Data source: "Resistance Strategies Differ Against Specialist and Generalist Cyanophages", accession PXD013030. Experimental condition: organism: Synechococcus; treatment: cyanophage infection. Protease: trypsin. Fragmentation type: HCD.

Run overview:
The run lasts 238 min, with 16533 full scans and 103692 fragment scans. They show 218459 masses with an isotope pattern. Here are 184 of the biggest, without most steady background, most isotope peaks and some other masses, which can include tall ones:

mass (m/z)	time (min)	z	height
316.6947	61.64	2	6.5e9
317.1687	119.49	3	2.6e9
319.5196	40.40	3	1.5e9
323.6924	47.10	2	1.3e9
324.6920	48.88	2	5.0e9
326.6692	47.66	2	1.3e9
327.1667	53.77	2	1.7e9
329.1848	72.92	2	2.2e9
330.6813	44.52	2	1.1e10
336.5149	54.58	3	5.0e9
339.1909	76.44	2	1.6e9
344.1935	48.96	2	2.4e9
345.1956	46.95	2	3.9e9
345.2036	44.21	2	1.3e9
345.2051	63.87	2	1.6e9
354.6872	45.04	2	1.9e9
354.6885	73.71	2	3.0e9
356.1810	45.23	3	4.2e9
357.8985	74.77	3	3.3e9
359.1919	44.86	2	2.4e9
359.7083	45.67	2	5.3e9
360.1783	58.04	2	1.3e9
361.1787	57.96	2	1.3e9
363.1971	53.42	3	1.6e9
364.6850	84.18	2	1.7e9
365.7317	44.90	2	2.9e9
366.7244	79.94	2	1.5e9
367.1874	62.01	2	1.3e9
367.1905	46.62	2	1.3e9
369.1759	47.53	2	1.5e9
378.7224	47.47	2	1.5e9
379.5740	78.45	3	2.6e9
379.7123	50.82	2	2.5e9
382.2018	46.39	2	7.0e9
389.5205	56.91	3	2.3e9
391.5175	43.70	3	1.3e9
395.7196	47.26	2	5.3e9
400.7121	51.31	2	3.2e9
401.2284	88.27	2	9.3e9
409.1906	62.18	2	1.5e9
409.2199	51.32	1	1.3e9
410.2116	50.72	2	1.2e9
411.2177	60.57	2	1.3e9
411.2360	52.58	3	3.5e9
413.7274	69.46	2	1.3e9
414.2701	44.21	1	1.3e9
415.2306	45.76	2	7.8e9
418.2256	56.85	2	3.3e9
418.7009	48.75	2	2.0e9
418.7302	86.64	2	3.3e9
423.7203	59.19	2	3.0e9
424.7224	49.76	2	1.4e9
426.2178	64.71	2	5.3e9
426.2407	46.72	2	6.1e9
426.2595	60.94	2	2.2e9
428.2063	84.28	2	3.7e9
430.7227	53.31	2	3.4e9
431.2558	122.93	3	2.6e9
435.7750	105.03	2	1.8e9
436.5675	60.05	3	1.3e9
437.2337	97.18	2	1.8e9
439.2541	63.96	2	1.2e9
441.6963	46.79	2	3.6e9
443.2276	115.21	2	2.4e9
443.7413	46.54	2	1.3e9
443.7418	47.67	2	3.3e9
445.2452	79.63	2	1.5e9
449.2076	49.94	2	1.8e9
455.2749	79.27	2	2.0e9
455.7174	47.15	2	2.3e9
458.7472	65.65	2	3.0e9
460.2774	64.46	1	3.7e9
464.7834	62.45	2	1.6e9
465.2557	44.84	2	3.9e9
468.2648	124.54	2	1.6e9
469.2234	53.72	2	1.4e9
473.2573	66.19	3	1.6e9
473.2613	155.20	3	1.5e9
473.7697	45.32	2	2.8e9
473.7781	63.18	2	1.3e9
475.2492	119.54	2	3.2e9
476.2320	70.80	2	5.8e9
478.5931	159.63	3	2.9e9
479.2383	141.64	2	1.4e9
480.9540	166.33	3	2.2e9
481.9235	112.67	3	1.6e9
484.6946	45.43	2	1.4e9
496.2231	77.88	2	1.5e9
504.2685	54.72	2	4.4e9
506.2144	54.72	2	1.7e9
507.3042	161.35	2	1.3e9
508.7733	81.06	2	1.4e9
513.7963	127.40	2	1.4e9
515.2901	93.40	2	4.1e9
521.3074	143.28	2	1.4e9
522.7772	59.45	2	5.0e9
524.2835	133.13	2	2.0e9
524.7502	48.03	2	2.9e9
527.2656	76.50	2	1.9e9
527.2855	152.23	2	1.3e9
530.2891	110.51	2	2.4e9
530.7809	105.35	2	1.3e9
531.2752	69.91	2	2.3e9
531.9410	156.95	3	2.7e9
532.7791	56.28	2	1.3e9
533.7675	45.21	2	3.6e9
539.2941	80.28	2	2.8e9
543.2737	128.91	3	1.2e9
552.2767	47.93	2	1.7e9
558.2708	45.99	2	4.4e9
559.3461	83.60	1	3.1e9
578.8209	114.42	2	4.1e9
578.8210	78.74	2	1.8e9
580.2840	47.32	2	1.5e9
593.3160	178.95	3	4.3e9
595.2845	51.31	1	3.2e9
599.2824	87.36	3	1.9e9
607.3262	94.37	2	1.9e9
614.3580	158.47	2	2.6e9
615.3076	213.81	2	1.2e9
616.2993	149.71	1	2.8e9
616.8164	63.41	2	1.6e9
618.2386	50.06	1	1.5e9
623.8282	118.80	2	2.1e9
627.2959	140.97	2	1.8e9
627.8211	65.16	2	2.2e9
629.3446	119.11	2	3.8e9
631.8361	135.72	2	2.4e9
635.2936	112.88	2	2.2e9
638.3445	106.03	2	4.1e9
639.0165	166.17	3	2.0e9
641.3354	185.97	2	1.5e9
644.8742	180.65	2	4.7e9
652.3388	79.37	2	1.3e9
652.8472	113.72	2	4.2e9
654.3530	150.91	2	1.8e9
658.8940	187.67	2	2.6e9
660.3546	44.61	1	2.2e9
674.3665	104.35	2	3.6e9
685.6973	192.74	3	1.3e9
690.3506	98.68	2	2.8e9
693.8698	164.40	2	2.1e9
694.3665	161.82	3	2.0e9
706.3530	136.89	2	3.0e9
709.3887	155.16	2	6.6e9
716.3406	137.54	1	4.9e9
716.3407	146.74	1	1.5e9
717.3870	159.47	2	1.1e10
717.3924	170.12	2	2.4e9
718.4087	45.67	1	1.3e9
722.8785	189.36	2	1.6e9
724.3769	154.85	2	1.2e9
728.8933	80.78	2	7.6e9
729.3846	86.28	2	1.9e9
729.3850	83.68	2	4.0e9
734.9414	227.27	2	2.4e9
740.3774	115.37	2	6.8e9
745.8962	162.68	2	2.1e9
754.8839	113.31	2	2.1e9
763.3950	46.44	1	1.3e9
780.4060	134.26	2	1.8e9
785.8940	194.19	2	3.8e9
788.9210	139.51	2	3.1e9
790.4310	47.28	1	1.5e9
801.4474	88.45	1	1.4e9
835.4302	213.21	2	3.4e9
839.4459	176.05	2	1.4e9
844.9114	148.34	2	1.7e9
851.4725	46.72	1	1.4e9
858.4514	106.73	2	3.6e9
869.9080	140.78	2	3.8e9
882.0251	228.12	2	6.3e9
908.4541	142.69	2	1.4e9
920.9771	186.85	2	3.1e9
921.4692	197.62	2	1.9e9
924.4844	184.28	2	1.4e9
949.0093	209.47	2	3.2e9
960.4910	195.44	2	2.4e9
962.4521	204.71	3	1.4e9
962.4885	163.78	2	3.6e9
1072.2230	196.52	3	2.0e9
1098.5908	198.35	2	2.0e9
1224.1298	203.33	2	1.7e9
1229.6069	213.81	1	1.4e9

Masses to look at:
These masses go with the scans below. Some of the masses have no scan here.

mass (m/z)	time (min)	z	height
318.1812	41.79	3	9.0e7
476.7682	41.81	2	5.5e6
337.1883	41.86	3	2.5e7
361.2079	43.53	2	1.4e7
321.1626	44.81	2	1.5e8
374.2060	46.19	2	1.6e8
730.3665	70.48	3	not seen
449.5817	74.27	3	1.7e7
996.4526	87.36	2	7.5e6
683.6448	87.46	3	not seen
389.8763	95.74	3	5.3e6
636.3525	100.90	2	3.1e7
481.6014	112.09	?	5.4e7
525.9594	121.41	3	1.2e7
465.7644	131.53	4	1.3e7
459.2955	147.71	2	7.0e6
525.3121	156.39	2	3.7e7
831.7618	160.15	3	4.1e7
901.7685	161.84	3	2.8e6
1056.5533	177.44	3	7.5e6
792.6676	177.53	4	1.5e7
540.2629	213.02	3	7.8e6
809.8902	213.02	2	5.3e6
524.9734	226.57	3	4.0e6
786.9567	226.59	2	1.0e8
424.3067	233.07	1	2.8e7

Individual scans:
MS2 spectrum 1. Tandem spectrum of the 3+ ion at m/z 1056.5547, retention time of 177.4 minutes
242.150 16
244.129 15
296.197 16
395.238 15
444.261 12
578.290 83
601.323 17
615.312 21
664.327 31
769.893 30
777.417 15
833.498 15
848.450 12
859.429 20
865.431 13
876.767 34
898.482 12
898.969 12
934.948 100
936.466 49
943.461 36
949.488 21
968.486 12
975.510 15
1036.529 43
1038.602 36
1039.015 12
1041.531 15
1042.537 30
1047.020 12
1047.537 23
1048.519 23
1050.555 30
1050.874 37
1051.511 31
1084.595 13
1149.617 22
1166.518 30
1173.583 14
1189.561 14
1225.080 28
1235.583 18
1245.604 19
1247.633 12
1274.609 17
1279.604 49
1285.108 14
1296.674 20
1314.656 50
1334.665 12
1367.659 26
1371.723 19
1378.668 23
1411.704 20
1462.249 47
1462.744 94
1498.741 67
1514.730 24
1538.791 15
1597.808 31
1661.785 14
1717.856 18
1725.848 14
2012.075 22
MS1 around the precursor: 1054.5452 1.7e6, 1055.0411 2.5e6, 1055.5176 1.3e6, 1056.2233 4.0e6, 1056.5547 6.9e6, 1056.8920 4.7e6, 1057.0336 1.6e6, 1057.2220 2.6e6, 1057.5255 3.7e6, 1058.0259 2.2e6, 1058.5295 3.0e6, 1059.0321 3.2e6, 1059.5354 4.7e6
Ions assigned: 1084.60 -> y10 | 1371.72 -> y13 | 2012.08 -> y20 | 578.29 -> b10^2+ | 898.48 -> b17^2+ | 1296.67 -> y12-H2O | 1367.66 -> b13-NH3 | 968.49 -> b19-H2O^2+ | 1050.56 -> precursor-NH3^3+
Interpretation: RTTERPEAVDAGTAQLVGTEPAVILEEASR with an M+1 precursor - very low, 35%

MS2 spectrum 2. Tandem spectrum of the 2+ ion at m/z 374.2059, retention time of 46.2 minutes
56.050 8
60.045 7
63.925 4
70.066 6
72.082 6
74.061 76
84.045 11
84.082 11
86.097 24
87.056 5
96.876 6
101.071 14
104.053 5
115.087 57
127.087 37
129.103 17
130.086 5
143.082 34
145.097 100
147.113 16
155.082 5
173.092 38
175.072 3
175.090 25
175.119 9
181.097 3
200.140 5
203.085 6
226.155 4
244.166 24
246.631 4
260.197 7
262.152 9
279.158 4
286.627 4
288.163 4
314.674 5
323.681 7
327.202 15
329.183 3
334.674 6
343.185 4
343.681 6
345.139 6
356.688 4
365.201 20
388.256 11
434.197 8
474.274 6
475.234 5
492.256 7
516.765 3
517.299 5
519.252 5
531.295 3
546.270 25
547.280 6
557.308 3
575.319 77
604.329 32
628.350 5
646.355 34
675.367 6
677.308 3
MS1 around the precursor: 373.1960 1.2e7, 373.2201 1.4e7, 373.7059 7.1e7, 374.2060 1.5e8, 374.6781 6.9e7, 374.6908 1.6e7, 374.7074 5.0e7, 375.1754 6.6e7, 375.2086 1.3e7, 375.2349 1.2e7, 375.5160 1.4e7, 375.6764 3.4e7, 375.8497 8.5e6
Ions assigned: 147.11 -> y1 | 260.20 -> y2 | 388.26 -> y4 | 517.30 -> y5 | 604.33 -> y6 | 675.37 -> y7 | 143.08 -> b2 | 129.10 -> y1-H2O | 130.09 -> y1-NH3 | 329.18 -> y7-H2O^2+ | 115.09 -> a2 | 345.14 -> internal-ASEG | 60.05 -> imm(S) | 84.05 -> imm(E-H2O) | 84.08 -> imm(K-NH3) | 86.10 -> imm(L/I)
Interpretation: AASEGALK with an M+1 precursor - high, 90%

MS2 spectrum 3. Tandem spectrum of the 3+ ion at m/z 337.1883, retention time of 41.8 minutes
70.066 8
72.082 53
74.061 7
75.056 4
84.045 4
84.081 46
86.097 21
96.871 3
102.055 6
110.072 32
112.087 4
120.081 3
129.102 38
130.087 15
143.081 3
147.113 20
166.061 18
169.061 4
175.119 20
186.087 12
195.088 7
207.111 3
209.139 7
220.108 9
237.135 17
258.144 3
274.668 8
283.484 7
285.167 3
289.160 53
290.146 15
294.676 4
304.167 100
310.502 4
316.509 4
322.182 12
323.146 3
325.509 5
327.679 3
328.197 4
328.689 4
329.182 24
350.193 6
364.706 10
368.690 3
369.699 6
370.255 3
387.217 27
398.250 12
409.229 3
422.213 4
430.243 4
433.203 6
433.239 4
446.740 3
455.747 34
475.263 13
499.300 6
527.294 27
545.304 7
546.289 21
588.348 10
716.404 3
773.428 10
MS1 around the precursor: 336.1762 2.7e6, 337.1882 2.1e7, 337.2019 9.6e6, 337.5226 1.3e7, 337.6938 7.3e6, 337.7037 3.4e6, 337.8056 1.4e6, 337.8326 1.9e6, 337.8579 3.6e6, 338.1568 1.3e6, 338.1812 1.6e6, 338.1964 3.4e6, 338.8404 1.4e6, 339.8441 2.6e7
Ions assigned: 175.12 -> y1 | 290.15 -> y2 | 475.26 -> y3 | 588.35 -> y4 | 294.68 -> y4^2+ | 716.40 -> y5 | 773.43 -> y6 | 387.22 -> y6^2+ | 455.75 -> y7^2+ | 304.17 -> y7^3+ | 237.14 -> b2 | 422.21 -> b4 | 350.19 -> y5-NH3^2+ | 446.74 -> y7-H2O^2+ | 209.14 -> a2 | 323.15 -> internal-HGQ | 72.08 -> imm(V) | 84.05 -> imm(Q-NH3) | 86.10 -> imm(L/I) | 110.07 -> imm(H) | 112.09 -> imm(R-NH3)
Interpretation: VHGQIK[Carbamidomethyl]DR - moderate, 75%

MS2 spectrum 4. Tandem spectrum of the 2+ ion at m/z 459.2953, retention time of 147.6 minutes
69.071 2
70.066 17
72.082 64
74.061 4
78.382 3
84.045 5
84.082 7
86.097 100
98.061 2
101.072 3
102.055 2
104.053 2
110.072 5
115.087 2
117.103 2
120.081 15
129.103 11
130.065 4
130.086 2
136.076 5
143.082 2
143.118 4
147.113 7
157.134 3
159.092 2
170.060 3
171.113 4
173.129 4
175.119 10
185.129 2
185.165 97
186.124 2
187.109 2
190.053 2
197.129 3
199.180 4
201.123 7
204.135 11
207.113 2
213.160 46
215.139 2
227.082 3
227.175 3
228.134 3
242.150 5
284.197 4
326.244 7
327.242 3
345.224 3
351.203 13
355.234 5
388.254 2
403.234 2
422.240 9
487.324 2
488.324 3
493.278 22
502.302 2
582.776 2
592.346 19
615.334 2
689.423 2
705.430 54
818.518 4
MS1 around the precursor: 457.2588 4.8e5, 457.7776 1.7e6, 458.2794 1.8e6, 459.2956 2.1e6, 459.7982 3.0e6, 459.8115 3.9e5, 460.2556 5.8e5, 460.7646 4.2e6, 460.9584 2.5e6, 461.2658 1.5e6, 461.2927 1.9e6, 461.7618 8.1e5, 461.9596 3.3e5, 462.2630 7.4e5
Ions assigned: 147.11 -> y1 | 204.14 -> y2 | 351.20 -> y3 | 422.24 -> y4 | 493.28 -> y5 | 592.35 -> y6 | 705.43 -> y7 | 818.52 -> y8 | 213.16 -> b2 | 326.24 -> b3 | 129.10 -> y1-H2O | 130.09 -> y1-NH3 | 186.12 -> y2-H2O | 187.11 -> y2-NH3 | 185.17 -> a2 | 115.09 -> internal-AA-CO | 143.08 -> internal-AA | 143.12 -> internal-VA-CO | 171.11 -> internal-VA | 199.18 -> internal-IL-CO | 227.18 -> internal-IL | 242.15 -> internal-VAA | 284.20 -> internal-LVA | 355.23 -> internal-LVAA | 72.08 -> imm(V) | 84.08 -> imm(K-NH3) | 86.10 -> imm(L/I) | 120.08 -> imm(F)
Interpretation: VILVAAFGK - very high, 99%

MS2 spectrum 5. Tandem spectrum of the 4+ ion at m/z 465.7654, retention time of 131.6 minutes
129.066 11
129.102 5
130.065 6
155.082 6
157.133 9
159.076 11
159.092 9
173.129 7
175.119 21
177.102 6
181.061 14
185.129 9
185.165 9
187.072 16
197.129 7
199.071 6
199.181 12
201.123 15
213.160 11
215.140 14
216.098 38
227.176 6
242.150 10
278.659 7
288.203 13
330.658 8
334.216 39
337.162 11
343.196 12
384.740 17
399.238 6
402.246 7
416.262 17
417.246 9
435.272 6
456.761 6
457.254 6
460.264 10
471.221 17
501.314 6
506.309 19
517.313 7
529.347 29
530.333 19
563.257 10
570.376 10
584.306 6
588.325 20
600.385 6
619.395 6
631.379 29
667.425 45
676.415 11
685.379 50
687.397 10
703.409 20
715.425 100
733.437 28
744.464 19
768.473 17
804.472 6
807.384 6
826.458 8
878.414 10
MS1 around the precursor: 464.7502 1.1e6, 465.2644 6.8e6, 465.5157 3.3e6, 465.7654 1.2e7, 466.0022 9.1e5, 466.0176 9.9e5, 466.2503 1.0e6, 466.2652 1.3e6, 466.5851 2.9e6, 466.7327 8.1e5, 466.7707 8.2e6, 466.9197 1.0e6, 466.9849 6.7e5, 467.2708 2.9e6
Ions assigned: 570.38 -> y5 | 667.43 -> y6 | 334.22 -> y6^2+ | 768.47 -> y7 | 384.74 -> y7^2+ | 337.16 -> b3 | 563.26 -> b5 | 330.66 -> b6^2+ | 807.38 -> b7 | 878.41 -> b8 | 129.10 -> y1-H2O
Interpretation: AQHPEPFALVTPGIRPK with an M+2 precursor - very high, 99%

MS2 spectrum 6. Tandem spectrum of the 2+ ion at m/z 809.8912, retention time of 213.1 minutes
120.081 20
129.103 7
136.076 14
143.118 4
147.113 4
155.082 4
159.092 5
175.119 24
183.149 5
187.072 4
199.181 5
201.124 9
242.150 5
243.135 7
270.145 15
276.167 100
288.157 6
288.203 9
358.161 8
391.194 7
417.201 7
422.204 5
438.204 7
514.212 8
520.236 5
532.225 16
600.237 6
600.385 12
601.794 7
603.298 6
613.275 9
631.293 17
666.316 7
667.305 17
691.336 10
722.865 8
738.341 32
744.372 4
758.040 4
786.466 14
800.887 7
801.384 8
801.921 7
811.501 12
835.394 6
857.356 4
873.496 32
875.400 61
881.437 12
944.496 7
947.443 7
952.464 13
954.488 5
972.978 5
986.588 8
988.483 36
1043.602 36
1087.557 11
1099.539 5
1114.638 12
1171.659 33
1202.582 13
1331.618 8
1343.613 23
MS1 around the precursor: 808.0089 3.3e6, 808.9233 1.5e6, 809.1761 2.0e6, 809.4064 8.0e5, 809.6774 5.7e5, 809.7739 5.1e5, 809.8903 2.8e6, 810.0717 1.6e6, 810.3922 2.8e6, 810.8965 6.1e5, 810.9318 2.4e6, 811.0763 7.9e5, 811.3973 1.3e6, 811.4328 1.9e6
Ions assigned: 175.12 -> y1 | 276.17 -> y2 | 391.19 -> y3 | 520.24 -> y4 | 667.31 -> y5 | 738.34 -> y6 | 875.40 -> y7 | 438.20 -> y7^2+ | 988.48 -> y8 | 1087.56 -> y9 | 1202.58 -> y10 | 601.79 -> y10^2+ | 1331.62 -> y11 | 666.32 -> y11^2+ | 722.87 -> y12^2+ | 288.16 -> b3 | 417.20 -> b4 | 532.23 -> b5 | 631.29 -> b6 | 744.37 -> b7 | 881.44 -> b8 | 1099.54 -> b10 | 1343.61 -> b12 | 270.15 -> b3-H2O | 514.21 -> b5-H2O | 603.30 -> a6 | 800.89 -> precursor-H2O^2+ | 801.38 -> precursor-NH3^2+ | 201.12 -> internal-SL | 243.14 -> internal-LE | 358.16 -> internal-LED | 120.08 -> imm(F)
Interpretation: SSLEDVIHAFEDTR - very high, 99%

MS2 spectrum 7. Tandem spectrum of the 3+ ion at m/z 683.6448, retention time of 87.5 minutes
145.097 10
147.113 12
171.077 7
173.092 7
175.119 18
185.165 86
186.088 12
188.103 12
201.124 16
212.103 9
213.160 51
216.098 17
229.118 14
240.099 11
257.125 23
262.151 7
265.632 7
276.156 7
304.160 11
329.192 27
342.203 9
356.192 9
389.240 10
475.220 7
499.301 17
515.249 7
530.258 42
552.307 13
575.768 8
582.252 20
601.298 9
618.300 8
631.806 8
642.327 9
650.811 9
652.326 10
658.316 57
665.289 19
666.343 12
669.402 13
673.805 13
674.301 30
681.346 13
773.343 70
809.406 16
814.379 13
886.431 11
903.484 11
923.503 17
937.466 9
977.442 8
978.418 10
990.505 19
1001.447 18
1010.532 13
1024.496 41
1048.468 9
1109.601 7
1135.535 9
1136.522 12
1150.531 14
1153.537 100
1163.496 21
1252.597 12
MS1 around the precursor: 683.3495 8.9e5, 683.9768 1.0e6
Ions assigned: 175.12 -> y1 | 304.16 -> y2 | 530.26 -> y4 | 265.63 -> y4^2+ | 601.30 -> y5 | 658.32 -> y6 | 773.34 -> y7 | 886.43 -> y8 | 1001.45 -> y9 | 186.09 -> b2 | 257.13 -> b3 | 642.33 -> b6 | 977.44 -> b8 | 1048.47 -> b9 | 1163.50 -> b10 | 582.25 -> b10^2+ | 240.10 -> b3-NH3
Interpretation: GQAEKQD[Carbamidomethyl]YADIDGAPEER - low, 40%; else GQAEK[Carbamidomethyl]QDYADIDGAPEER - very low, 30%; else GQAE[Carbamidomethyl]KQDYADIDGAPEER - very low, 5%
Positional isomers that this scan does not fully resolve.

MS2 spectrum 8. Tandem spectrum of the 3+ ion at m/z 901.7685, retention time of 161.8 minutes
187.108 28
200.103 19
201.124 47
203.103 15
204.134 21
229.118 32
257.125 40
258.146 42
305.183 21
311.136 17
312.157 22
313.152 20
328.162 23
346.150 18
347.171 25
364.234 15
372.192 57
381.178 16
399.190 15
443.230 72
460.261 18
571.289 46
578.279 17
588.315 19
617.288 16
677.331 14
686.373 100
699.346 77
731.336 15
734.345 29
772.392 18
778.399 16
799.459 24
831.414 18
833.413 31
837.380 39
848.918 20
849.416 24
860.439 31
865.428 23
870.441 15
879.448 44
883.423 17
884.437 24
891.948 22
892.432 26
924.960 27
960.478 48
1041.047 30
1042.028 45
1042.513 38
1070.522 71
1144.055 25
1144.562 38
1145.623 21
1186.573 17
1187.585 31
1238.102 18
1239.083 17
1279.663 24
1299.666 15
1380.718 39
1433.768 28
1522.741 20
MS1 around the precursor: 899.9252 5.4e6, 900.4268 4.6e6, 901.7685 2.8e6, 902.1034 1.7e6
Ions assigned: no ion series assigned
Interpretation: no peptide assigned

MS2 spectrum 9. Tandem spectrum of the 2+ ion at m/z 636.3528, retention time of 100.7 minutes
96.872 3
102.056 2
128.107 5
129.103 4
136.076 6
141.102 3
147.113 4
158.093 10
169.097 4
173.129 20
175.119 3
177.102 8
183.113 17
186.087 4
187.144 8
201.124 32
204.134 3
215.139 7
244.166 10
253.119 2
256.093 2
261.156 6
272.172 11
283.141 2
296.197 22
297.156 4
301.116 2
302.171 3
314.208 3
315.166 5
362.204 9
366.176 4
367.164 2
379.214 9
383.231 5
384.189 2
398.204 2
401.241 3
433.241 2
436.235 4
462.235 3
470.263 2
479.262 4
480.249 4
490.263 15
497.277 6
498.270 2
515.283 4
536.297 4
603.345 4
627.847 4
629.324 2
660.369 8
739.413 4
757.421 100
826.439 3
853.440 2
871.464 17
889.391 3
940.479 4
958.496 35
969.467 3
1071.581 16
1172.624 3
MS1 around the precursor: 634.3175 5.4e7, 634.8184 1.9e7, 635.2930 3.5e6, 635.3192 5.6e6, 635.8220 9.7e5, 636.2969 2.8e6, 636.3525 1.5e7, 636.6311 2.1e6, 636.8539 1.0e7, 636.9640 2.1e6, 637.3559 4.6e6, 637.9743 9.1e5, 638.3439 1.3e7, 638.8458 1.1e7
Ions assigned: 147.11 -> y1 | 204.13 -> y2 | 261.16 -> y3 | 362.20 -> y4 | 433.24 -> y5 | 490.26 -> y6 | 603.35 -> y7 | 660.37 -> y8 | 757.42 -> y9 | 379.21 -> y9^2+ | 871.46 -> y10 | 436.24 -> y10^2+ | 958.50 -> y11 | 1071.58 -> y12 | 536.30 -> y12^2+ | 1172.62 -> y13 | 201.12 -> b2 | 314.21 -> b3 | 401.24 -> b4 | 515.28 -> b5 | 129.10 -> y1-H2O | 739.41 -> y9-H2O | 940.48 -> y11-H2O | 183.11 -> b2-H2O | 296.20 -> b3-H2O | 383.23 -> b4-H2O | 497.28 -> b5-H2O | 173.13 -> a2 | 187.14 -> internal-TL-CO | 215.14 -> internal-TL | 297.16 -> internal-LSN-H2O | 302.17 -> internal-TLS | 315.17 -> internal-LSN
Interpretation: VTLSNPGLGATGGK - very high, 99%

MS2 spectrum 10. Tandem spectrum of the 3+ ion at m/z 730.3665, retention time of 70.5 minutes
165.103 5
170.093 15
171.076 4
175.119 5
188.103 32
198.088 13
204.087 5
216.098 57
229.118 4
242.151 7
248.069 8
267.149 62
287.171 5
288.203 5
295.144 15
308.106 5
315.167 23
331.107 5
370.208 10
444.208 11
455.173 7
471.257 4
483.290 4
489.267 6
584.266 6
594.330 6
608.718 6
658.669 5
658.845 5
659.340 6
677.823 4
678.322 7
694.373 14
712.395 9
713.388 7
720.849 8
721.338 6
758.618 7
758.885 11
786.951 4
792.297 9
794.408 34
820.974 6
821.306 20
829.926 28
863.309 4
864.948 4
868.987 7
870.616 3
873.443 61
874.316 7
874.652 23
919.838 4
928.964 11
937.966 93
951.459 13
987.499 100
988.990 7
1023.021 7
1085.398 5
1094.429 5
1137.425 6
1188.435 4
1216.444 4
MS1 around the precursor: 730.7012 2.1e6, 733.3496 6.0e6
Ions assigned: 175.12 -> y1 | 594.33 -> y11^2+ | 658.85 -> y12^2+ | 694.37 -> y13^2+ | 758.89 -> y14^2+ | 794.41 -> y15^2+ | 829.93 -> y16^2+ | 873.44 -> y17^2+ | 937.97 -> y18^2+ | 987.50 -> y19^2+ | 658.67 -> y19^3+ | 1023.02 -> y20^2+ | 216.10 -> b2 | 315.17 -> b3 | 444.21 -> b4 | 928.96 -> y18-H2O^2+ | 198.09 -> b2-H2O | 584.27 -> b6-H2O | 188.10 -> a2 | 287.17 -> a3 | 229.12 -> internal-VE
Interpretation: [Carbamidomethyl]-SAVESAAEAETRPSTSAKPSR - high, 85%

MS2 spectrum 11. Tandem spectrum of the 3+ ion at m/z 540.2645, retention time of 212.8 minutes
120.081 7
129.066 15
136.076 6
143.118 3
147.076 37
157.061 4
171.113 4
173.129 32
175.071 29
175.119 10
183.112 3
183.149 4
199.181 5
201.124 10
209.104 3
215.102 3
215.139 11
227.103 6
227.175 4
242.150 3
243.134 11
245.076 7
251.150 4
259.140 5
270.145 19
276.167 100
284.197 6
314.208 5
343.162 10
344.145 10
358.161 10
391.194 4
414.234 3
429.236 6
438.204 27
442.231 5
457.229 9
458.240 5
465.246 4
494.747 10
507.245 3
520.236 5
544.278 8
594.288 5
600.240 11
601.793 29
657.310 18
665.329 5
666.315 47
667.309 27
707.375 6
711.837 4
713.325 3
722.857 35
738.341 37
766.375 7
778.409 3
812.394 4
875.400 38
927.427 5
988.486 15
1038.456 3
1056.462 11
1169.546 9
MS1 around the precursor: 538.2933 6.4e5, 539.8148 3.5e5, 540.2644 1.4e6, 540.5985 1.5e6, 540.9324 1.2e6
Same neutral mass as scan 6, in a different charge state and at about the same time. The peaks in common include that scan's y5, y6, y7, y7^2+, y8, y10^2+, y11^2+ and y12^2+.
Ions assigned: 175.12 -> y1 | 276.17 -> y2 | 391.19 -> y3 | 520.24 -> y4 | 667.31 -> y5 | 738.34 -> y6 | 875.40 -> y7 | 438.20 -> y7^2+ | 988.49 -> y8 | 494.75 -> y8^2+ | 544.28 -> y9^2+ | 601.79 -> y10^2+ | 666.32 -> y11^2+ | 722.86 -> y12^2+ | 766.38 -> y13^2+ | 175.07 -> b2 | 259.14 -> y2-NH3 | 657.31 -> y11-H2O^2+ | 157.06 -> b2-H2O | 270.15 -> b3-H2O | 147.08 -> a2 | 173.13 -> internal-SL-CO | 183.11 -> internal-SL-H2O | 201.12 -> internal-SL | 209.10 -> internal-HA | 215.10 -> internal-DV | 215.14 -> internal-LE-CO | 243.13 -> internal-LE | 245.08 -> internal-ED | 251.15 -> internal-IH | 344.15 -> internal-EDV | 358.16 -> internal-LED | 457.23 -> internal-LEDV | 465.25 -> internal-DVIH | 120.08 -> imm(F)
Interpretation: SSLEDVIHAFEDTR - very high, 99%

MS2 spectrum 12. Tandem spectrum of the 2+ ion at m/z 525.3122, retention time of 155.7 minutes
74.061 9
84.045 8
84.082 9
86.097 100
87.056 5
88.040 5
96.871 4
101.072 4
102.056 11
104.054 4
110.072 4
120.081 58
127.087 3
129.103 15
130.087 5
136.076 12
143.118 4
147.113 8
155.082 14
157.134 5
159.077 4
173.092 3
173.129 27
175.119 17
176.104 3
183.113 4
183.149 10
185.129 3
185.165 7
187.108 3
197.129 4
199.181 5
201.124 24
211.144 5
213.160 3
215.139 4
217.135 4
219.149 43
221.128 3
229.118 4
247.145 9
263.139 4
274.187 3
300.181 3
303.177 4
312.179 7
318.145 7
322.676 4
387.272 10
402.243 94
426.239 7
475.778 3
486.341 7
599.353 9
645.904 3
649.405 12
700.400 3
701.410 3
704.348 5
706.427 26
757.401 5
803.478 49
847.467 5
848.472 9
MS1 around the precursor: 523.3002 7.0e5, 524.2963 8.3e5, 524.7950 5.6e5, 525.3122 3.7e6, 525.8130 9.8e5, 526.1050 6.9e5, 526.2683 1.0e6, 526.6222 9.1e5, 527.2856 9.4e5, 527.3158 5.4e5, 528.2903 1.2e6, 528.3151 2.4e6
Ions assigned: 175.12 -> y1 | 274.19 -> y2 | 387.27 -> y3 | 486.34 -> y4 | 649.41 -> y5 | 706.43 -> y6 | 803.48 -> y7 | 402.24 -> y7^2+ | 475.78 -> y8^2+ | 247.15 -> b2 | 219.15 -> a2 | 127.09 -> internal-PG-CO | 155.08 -> internal-PG | 185.17 -> internal-VL-CO | 213.16 -> internal-VL | 263.14 -> internal-YV | 318.15 -> internal-PGY | 86.10 -> imm(L/I) | 120.08 -> imm(F) | 136.08 -> imm(Y)
Interpretation: VFPGYVLVR - very high, 99%

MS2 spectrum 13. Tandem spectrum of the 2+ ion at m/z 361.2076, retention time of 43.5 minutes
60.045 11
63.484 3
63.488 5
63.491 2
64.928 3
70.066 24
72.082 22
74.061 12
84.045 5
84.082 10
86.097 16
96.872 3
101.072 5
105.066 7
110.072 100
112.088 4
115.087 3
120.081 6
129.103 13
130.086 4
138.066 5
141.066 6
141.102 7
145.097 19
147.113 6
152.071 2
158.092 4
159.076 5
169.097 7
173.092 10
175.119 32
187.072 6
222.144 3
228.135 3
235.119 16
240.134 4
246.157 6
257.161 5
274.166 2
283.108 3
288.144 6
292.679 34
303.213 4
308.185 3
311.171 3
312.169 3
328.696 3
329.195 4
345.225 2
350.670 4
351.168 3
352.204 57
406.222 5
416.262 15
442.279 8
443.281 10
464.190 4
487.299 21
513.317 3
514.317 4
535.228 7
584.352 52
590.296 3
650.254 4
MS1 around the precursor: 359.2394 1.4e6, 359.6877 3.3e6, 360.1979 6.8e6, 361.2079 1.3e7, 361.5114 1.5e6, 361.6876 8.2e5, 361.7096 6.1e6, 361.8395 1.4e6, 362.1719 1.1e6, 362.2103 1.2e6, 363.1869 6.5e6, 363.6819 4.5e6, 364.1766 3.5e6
Ions assigned: 175.12 -> y1 | 345.23 -> y3 | 416.26 -> y4 | 487.30 -> y5 | 584.35 -> y6 | 292.68 -> y6^2+ | 235.12 -> b2 | 158.09 -> y1-NH3 | 257.16 -> y2-NH3 | 288.14 -> b3-H2O | 352.20 -> precursor-H2O^2+ | 141.10 -> internal-PA-CO | 169.10 -> internal-PA | 240.13 -> internal-PAA | 311.17 -> internal-PAAA | 70.07 -> imm(P) | 72.08 -> imm(V) | 110.07 -> imm(H) | 112.09 -> imm(R-NH3)
Interpretation: HPAAAVR - high, 90%

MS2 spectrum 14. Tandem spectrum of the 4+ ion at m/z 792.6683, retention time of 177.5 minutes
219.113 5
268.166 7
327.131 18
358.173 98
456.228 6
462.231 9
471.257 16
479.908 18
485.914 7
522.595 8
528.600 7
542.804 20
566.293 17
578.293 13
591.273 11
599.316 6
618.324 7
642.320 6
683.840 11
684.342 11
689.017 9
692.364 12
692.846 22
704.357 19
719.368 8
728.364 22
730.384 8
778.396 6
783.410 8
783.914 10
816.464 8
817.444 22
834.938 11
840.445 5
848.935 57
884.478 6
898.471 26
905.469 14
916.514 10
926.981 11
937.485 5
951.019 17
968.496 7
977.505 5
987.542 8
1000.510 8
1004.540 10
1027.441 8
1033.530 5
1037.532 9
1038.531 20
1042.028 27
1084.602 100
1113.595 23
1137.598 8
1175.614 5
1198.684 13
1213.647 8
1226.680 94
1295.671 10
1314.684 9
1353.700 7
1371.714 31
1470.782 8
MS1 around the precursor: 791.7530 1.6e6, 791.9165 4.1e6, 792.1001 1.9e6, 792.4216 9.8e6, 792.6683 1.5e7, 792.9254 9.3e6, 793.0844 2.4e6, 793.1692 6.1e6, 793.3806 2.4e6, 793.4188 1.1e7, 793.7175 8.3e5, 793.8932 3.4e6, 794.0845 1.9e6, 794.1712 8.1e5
Ions assigned: 462.23 -> y4 | 591.27 -> y5 | 704.36 -> y6 | 817.44 -> y7 | 916.51 -> y8 | 987.54 -> y9 | 1084.60 -> y10 | 542.80 -> y10^2+ | 1213.65 -> y11 | 1314.68 -> y12 | 1371.71 -> y13 | 1470.78 -> y14 | 1113.60 -> y22^2+ | 578.29 -> b10^2+ | 642.32 -> b12^2+ | 692.85 -> b13^2+ | 728.36 -> b14^2+ | 485.91 -> b14^3+ | 528.60 -> b15^3+ | 848.94 -> b16^2+ | 566.29 -> b16^3+ | 898.47 -> b17^2+ | 599.32 -> b17^3+ | 926.98 -> b18^2+ | 618.32 -> b18^3+ | 977.51 -> b19^2+ | 1042.03 -> b20^2+ | 1175.61 -> b23^2+ | 1353.70 -> y13-H2O | 683.84 -> b13-H2O^2+ | 968.50 -> b19-H2O^2+ | 268.17 -> internal-PAV | 358.17 -> internal-GTAQ | 684.34 -> b13-H2O^2+ isotope
Interpretation: RTTERPEAVDAGTAQLVGTEPAVILEEASR with an M+1 precursor - very high, 99%

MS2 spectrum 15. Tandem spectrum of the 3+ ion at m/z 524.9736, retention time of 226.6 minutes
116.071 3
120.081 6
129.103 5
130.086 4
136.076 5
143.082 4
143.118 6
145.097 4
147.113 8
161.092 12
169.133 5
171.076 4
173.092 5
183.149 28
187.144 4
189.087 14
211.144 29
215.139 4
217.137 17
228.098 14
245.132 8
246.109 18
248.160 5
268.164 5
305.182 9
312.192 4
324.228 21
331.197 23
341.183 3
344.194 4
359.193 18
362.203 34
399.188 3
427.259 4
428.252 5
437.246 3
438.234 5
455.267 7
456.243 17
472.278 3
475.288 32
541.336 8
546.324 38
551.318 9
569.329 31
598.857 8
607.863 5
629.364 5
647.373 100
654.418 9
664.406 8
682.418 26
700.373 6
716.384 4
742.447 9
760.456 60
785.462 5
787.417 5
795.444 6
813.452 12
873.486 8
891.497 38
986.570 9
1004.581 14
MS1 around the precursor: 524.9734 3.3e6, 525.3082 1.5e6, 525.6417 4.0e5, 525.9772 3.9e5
Ions assigned: 147.11 -> y1 | 248.16 -> y2 | 305.18 -> y3 | 362.20 -> y4 | 475.29 -> y5 | 546.32 -> y6 | 647.37 -> y7 | 760.46 -> y8 | 891.50 -> y9 | 1004.58 -> y10 | 607.86 -> y12^2+ | 664.41 -> y13^2+ | 189.09 -> b2 | 246.11 -> b3 | 359.19 -> b4 | 456.24 -> b5 | 569.33 -> b6 | 682.42 -> b7 | 813.45 -> b8 | 129.10 -> y1-H2O | 130.09 -> y1-NH3 | 116.07 -> y2-NH3^2+ | 344.19 -> y4-H2O | 173.09 -> y4-NH3^2+ | 629.36 -> y7-H2O | 742.45 -> y8-H2O | 873.49 -> y9-H2O | 437.25 -> y9-H2O^2+ | 986.57 -> y10-H2O | 598.86 -> y12-H2O^2+ | 171.08 -> b2-H2O | 228.10 -> b3-H2O | 341.18 -> b4-H2O | 438.23 -> b5-H2O | 551.32 -> b6-H2O | 795.44 -> b8-H2O | 161.09 -> a2 | 331.20 -> a4 | 428.25 -> a5 | 541.34 -> a6 | 654.42 -> a7 | 785.46 -> a8 | 183.15 -> internal-IP-CO | 187.14 -> internal-LT-CO | 211.14 -> internal-IP | 215.14 -> internal-LT | 217.14 -> internal-LM-CO | 245.13 -> internal-LM | 268.16 -> internal-GIP | 324.23 -> internal-IPI | 455.27 -> internal-PILM
Interpretation: TSGIPILMLTALGGTK - very high, 99%

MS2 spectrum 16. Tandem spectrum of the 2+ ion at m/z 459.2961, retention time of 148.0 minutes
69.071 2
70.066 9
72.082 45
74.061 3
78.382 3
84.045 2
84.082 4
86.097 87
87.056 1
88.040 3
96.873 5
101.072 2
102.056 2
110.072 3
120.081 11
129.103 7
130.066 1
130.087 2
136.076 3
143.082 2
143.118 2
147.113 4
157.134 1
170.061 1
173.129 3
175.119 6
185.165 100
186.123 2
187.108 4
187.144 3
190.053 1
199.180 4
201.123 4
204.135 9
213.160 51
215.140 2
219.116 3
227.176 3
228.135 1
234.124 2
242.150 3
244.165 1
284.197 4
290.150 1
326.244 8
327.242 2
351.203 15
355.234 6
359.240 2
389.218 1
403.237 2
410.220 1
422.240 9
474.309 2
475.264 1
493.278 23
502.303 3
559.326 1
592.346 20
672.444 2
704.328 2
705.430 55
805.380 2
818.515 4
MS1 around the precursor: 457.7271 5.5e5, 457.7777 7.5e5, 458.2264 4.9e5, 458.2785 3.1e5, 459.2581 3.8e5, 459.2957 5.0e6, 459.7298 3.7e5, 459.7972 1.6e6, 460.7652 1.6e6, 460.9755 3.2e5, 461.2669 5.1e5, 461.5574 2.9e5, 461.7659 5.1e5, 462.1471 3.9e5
The same precursor as scan 4 and at about the same time. Recurring here: that scan's y1, y2, y3, y4, y5, y6, y7 and y8.
Ions assigned: 147.11 -> y1 | 204.14 -> y2 | 351.20 -> y3 | 422.24 -> y4 | 493.28 -> y5 | 592.35 -> y6 | 705.43 -> y7 | 818.52 -> y8 | 213.16 -> b2 | 326.24 -> b3 | 129.10 -> y1-H2O | 130.09 -> y1-NH3 | 186.12 -> y2-H2O | 187.11 -> y2-NH3 | 185.17 -> a2 | 143.08 -> internal-AA | 199.18 -> internal-IL-CO | 227.18 -> internal-IL | 242.15 -> internal-VAA | 284.20 -> internal-LVA | 290.15 -> internal-AAF | 355.23 -> internal-LVAA | 389.22 -> internal-VAAF | 72.08 -> imm(V) | 84.08 -> imm(K-NH3) | 86.10 -> imm(L/I) | 120.08 -> imm(F)
Interpretation: VILVAAFGK - very high, 99%

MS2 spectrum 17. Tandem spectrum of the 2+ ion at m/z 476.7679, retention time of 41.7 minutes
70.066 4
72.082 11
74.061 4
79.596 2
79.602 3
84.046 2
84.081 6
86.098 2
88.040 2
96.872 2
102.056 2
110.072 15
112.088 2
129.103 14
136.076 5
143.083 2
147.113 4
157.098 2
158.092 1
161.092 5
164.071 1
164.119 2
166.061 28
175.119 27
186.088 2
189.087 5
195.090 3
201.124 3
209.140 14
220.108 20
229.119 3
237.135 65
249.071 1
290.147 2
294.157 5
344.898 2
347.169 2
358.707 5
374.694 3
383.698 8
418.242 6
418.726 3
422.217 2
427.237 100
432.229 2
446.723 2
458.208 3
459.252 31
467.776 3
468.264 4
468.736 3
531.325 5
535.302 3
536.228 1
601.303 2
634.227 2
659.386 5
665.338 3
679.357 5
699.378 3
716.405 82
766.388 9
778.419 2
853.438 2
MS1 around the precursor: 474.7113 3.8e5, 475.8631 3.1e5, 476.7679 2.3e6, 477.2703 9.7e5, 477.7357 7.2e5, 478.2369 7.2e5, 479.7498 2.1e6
Ions assigned: 175.12 -> y1 | 290.15 -> y2 | 418.24 -> y3 | 531.33 -> y4 | 659.39 -> y5 | 716.41 -> y6 | 358.71 -> y6^2+ | 427.24 -> y7^2+ | 237.14 -> b2 | 294.16 -> b3 | 422.22 -> b4 | 535.30 -> b5 | 778.42 -> b7 | 158.09 -> y1-NH3 | 699.38 -> y6-NH3 | 418.73 -> y7-NH3^2+ | 209.14 -> a2 | 186.09 -> internal-GQ | 195.09 -> internal-HG | 72.08 -> imm(V) | 84.05 -> imm(Q-NH3) | 84.08 -> imm(K-NH3) | 86.10 -> imm(L/I) | 88.04 -> imm(D) | 110.07 -> imm(H) | 112.09 -> imm(R-NH3)
Interpretation: VHGQIKDR - high, 90%

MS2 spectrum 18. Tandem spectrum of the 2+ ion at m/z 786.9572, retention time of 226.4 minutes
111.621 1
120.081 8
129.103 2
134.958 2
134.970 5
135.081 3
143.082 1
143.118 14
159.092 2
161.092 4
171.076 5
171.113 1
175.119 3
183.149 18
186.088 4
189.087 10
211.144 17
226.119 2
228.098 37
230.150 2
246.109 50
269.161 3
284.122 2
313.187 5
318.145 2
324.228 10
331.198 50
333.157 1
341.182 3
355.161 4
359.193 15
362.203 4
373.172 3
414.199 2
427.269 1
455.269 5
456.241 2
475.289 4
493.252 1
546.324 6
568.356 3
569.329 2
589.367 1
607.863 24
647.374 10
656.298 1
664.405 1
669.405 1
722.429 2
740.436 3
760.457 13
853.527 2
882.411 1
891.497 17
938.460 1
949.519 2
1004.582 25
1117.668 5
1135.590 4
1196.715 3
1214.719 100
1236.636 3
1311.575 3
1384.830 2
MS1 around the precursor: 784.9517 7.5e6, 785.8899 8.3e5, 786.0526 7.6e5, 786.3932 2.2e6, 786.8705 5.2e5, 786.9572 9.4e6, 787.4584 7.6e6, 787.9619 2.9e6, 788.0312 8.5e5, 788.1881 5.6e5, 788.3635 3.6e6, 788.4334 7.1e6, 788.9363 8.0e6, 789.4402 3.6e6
Same neutral mass as scan 15, at another charge and at about the same time. The peaks in common include that scan's y5, y6, y7, y8, y9, y10, y12^2+ and y13^2+.
Ions assigned: 362.20 -> y4 | 475.29 -> y5 | 546.32 -> y6 | 647.37 -> y7 | 760.46 -> y8 | 891.50 -> y9 | 1004.58 -> y10 | 1117.67 -> y11 | 1214.72 -> y12 | 607.86 -> y12^2+ | 664.41 -> y13^2+ | 1384.83 -> y14 | 189.09 -> b2 | 246.11 -> b3 | 359.19 -> b4 | 456.24 -> b5 | 569.33 -> b6 | 129.10 -> y1-H2O | 230.15 -> y2-H2O | 1196.72 -> y12-H2O | 171.08 -> b2-H2O | 228.10 -> b3-H2O | 341.18 -> b4-H2O | 161.09 -> a2 | 331.20 -> a4 | 143.12 -> internal-GI-CO | 171.11 -> internal-GI | 183.15 -> internal-IP-CO | 211.14 -> internal-IP | 324.23 -> internal-IPI | 455.27 -> internal-PILM | 568.36 -> internal-PILML | 669.41 -> internal-PILMLT
Interpretation: TSGIPILMLTALGGTK - very high, 99%

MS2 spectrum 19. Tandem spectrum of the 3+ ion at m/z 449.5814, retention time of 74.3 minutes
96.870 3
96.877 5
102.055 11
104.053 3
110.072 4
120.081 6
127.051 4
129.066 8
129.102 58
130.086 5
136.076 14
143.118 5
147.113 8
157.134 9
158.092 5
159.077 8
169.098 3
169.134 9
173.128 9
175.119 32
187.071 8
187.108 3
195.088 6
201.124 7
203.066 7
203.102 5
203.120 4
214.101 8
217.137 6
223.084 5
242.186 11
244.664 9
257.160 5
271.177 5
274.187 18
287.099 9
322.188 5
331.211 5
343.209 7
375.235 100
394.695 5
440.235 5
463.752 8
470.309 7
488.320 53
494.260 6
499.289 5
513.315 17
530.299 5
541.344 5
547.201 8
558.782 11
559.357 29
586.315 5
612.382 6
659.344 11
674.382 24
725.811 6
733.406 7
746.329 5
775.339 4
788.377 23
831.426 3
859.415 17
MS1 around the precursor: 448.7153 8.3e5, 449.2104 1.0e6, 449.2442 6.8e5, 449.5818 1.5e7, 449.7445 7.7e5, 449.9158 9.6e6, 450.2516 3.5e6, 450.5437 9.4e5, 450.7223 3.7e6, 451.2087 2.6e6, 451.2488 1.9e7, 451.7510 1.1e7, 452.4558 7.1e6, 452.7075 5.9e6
Ions assigned: 175.12 -> y1 | 274.19 -> y2 | 375.24 -> y3 | 488.32 -> y4 | 244.66 -> y4^2+ | 559.36 -> y5 | 674.38 -> y6 | 242.19 -> b2 | 499.29 -> b5 | 586.32 -> b6 | 788.38 -> b8 | 394.70 -> b8^2+ | 859.42 -> b9 | 158.09 -> y1-NH3 | 257.16 -> y2-NH3 | 470.31 -> y4-H2O | 541.34 -> y5-H2O | 271.18 -> y5-H2O^2+ | 831.43 -> y8-NH3 | 129.07 -> internal-AG | 159.08 -> internal-GE-CO | 173.13 -> internal-TV-CO | 187.07 -> internal-GE | 201.12 -> internal-TV | 203.07 -> internal-SD | 102.06 -> imm(E)
Interpretation: LKAGESSDALTVR - high, 95%

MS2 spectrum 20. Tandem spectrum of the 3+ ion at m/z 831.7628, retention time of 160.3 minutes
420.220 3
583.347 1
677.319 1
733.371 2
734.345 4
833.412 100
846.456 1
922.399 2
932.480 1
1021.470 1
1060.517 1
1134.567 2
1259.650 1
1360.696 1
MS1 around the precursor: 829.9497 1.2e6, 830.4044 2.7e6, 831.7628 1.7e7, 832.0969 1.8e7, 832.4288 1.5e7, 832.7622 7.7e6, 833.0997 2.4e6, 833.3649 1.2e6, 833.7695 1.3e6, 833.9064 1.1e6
Ions assigned: 733.37 -> y7 | 846.46 -> y8 | 922.40 -> b8 | 1021.47 -> b9
Interpretation: KAM[Oxidation]LEDM[Oxidation]AVLTNGQLITEDAGLK - low, 60%

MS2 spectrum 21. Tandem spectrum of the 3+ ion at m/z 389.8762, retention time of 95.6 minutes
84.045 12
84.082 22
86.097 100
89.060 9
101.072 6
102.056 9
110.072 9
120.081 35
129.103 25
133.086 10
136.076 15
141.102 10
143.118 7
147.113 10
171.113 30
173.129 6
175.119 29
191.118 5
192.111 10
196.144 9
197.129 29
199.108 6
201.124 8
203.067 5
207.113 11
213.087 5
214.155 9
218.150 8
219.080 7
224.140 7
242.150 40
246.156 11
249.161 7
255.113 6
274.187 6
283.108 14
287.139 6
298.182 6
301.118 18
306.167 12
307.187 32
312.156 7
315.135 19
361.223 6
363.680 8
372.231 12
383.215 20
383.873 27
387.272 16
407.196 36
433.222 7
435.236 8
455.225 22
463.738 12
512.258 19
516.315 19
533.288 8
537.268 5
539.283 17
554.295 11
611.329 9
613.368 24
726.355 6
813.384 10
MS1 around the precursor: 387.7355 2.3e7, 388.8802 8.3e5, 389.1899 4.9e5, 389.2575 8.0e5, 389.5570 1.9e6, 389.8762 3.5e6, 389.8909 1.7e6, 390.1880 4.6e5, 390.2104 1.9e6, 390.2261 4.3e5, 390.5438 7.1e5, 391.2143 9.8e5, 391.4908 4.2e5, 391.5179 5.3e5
Ions assigned: 175.12 -> y1 | 246.16 -> y2 | 383.22 -> y3 | 192.11 -> y3^2+ | 512.26 -> y4 | 611.33 -> y5 | 306.17 -> y5^2+ | 726.36 -> y6 | 363.68 -> y6^2+ | 813.38 -> y7 | 407.20 -> y7^2+ | 463.74 -> y8^2+ | 242.15 -> b2 | 455.23 -> y8-NH3^2+ | 224.14 -> b2-H2O | 539.28 -> b5-H2O | 101.07 -> a1 | 214.16 -> a2 | 383.87 -> precursor-H2O^3+ | 173.13 -> internal-LS-CO | 201.12 -> internal-LS | 203.07 -> internal-SD | 84.05 -> imm(E-H2O) | 86.10 -> imm(L/I) | 102.06 -> imm(E) | 110.07 -> imm(H)
Interpretation: QLLSDVEHAR - very high, 99%
Likely interfering peptide: KNPDVPELVR [z=3] - 274.19 -> y2 | 387.27 -> y3 | 516.32 -> y4 | 554.30 -> b5 | 613.37 -> y5

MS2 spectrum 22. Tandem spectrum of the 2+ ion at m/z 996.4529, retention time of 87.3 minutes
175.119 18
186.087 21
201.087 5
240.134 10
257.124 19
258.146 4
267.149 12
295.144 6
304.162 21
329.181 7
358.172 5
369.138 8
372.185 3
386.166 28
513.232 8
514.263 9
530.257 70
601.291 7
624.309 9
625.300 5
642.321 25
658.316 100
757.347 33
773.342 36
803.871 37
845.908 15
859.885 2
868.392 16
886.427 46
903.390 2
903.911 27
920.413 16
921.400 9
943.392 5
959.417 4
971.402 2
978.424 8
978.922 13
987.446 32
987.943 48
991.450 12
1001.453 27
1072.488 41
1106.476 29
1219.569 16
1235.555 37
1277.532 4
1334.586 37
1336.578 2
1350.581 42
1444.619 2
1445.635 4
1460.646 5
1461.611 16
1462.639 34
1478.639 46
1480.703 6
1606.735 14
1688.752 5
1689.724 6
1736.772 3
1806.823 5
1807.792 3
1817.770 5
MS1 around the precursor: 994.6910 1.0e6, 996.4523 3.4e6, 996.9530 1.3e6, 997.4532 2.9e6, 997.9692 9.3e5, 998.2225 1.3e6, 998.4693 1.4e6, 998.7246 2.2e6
Ions assigned: 175.12 -> y1 | 304.16 -> y2 | 530.26 -> y4 | 601.29 -> y5 | 658.32 -> y6 | 773.34 -> y7 | 886.43 -> y8 | 1001.45 -> y9 | 1072.49 -> y10 | 1235.56 -> y11 | 1350.58 -> y12 | 1478.64 -> y13 | 1606.74 -> y14 | 803.87 -> y14^2+ | 868.39 -> y15^2+ | 1806.82 -> y16 | 903.91 -> y16^2+ | 186.09 -> b2 | 257.12 -> b3 | 386.17 -> b4 | 514.26 -> b5 | 642.32 -> b6 | 757.35 -> b7 | 920.41 -> b8 | 991.45 -> b9 | 1106.48 -> b10 | 1219.57 -> b11 | 1334.59 -> b12 | 1462.64 -> b14 | 1688.75 -> b16 | 1817.77 -> b17 | 513.23 -> y4-NH3 | 1461.61 -> y13-NH3 | 859.89 -> y15-NH3^2+ | 369.14 -> b4-NH3 | 624.31 -> b6-H2O | 625.30 -> b6-NH3 | 903.39 -> b8-NH3 | 358.17 -> a4 | 987.45 -> precursor-H2O^2+ | 987.94 -> precursor-NH3^2+ | 201.09 -> internal-AE | 240.13 -> internal-EK-H2O | 258.15 -> internal-EK | 329.18 -> internal-AEK | 372.19 -> internal-KQD
Interpretation: GQAEKQDYADIDGAPEER - very high, 99%

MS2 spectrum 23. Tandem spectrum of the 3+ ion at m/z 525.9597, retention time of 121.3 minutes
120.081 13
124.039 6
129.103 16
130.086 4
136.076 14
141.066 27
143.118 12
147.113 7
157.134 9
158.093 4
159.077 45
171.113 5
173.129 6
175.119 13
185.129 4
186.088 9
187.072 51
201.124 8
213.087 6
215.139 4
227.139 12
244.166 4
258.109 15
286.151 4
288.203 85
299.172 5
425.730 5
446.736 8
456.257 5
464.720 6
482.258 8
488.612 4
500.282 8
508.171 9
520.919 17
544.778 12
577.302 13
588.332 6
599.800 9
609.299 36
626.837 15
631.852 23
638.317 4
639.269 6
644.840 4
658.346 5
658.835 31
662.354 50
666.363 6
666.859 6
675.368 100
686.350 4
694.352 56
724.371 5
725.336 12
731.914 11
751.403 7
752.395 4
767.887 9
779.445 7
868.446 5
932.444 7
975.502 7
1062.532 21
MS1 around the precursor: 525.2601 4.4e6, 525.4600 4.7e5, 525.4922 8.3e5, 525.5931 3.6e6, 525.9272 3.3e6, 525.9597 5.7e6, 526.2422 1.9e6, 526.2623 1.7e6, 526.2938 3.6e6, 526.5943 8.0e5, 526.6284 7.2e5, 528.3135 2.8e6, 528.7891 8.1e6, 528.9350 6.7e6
Ions assigned: 175.12 -> y1 | 288.20 -> y2 | 500.28 -> y4 | 588.33 -> y10^2+ | 631.85 -> y11^2+ | 675.37 -> y12^2+ | 731.91 -> y13^2+ | 227.14 -> b2 | 658.35 -> b6 | 446.74 -> b8^2+ | 482.26 -> b9^2+ | 644.84 -> b12^2+ | 158.09 -> y1-NH3 | 666.36 -> y12-H2O^2+ | 666.86 -> y12-NH3^2+
Interpretation: [Acetyl]-AISSTRPHALPDLR - very high, 99%

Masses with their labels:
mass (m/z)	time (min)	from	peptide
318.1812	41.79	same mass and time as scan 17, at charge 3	VHGQIKDR
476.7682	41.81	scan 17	VHGQIKDR
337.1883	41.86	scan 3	VHGQIK[Carbamidomethyl]DR (uncertain)
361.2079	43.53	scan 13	HPAAAVR
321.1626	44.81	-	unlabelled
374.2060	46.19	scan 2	AASEGALK with an M+1 precursor
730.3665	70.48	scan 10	[Carbamidomethyl]-SAVESAAEAETRPSTSAKPSR
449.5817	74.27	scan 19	LKAGESSDALTVR
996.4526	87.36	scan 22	GQAEKQDYADIDGAPEER
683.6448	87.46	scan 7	GQAEKQD[Carbamidomethyl]YADIDGAPEER (only a guess)
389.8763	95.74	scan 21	QLLSDVEHAR
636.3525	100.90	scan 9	VTLSNPGLGATGGK
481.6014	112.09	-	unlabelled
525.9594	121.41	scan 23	[Acetyl]-AISSTRPHALPDLR
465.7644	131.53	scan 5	AQHPEPFALVTPGIRPK with an M+2 precursor
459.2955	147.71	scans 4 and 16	VILVAAFGK
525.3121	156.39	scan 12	VFPGYVLVR
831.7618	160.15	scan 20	KAM[Oxidation]LEDM[Oxidation]AVLTNGQLITEDAGLK (uncertain)
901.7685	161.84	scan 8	unlabelled
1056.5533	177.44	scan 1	RTTERPEAVDAGTAQLVGTEPAVILEEASR with an M+1 precursor (only a guess)
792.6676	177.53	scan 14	RTTERPEAVDAGTAQLVGTEPAVILEEASR with an M+1 precursor
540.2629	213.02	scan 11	SSLEDVIHAFEDTR
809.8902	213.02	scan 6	SSLEDVIHAFEDTR
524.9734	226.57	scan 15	TSGIPILMLTALGGTK
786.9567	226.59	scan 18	TSGIPILMLTALGGTK
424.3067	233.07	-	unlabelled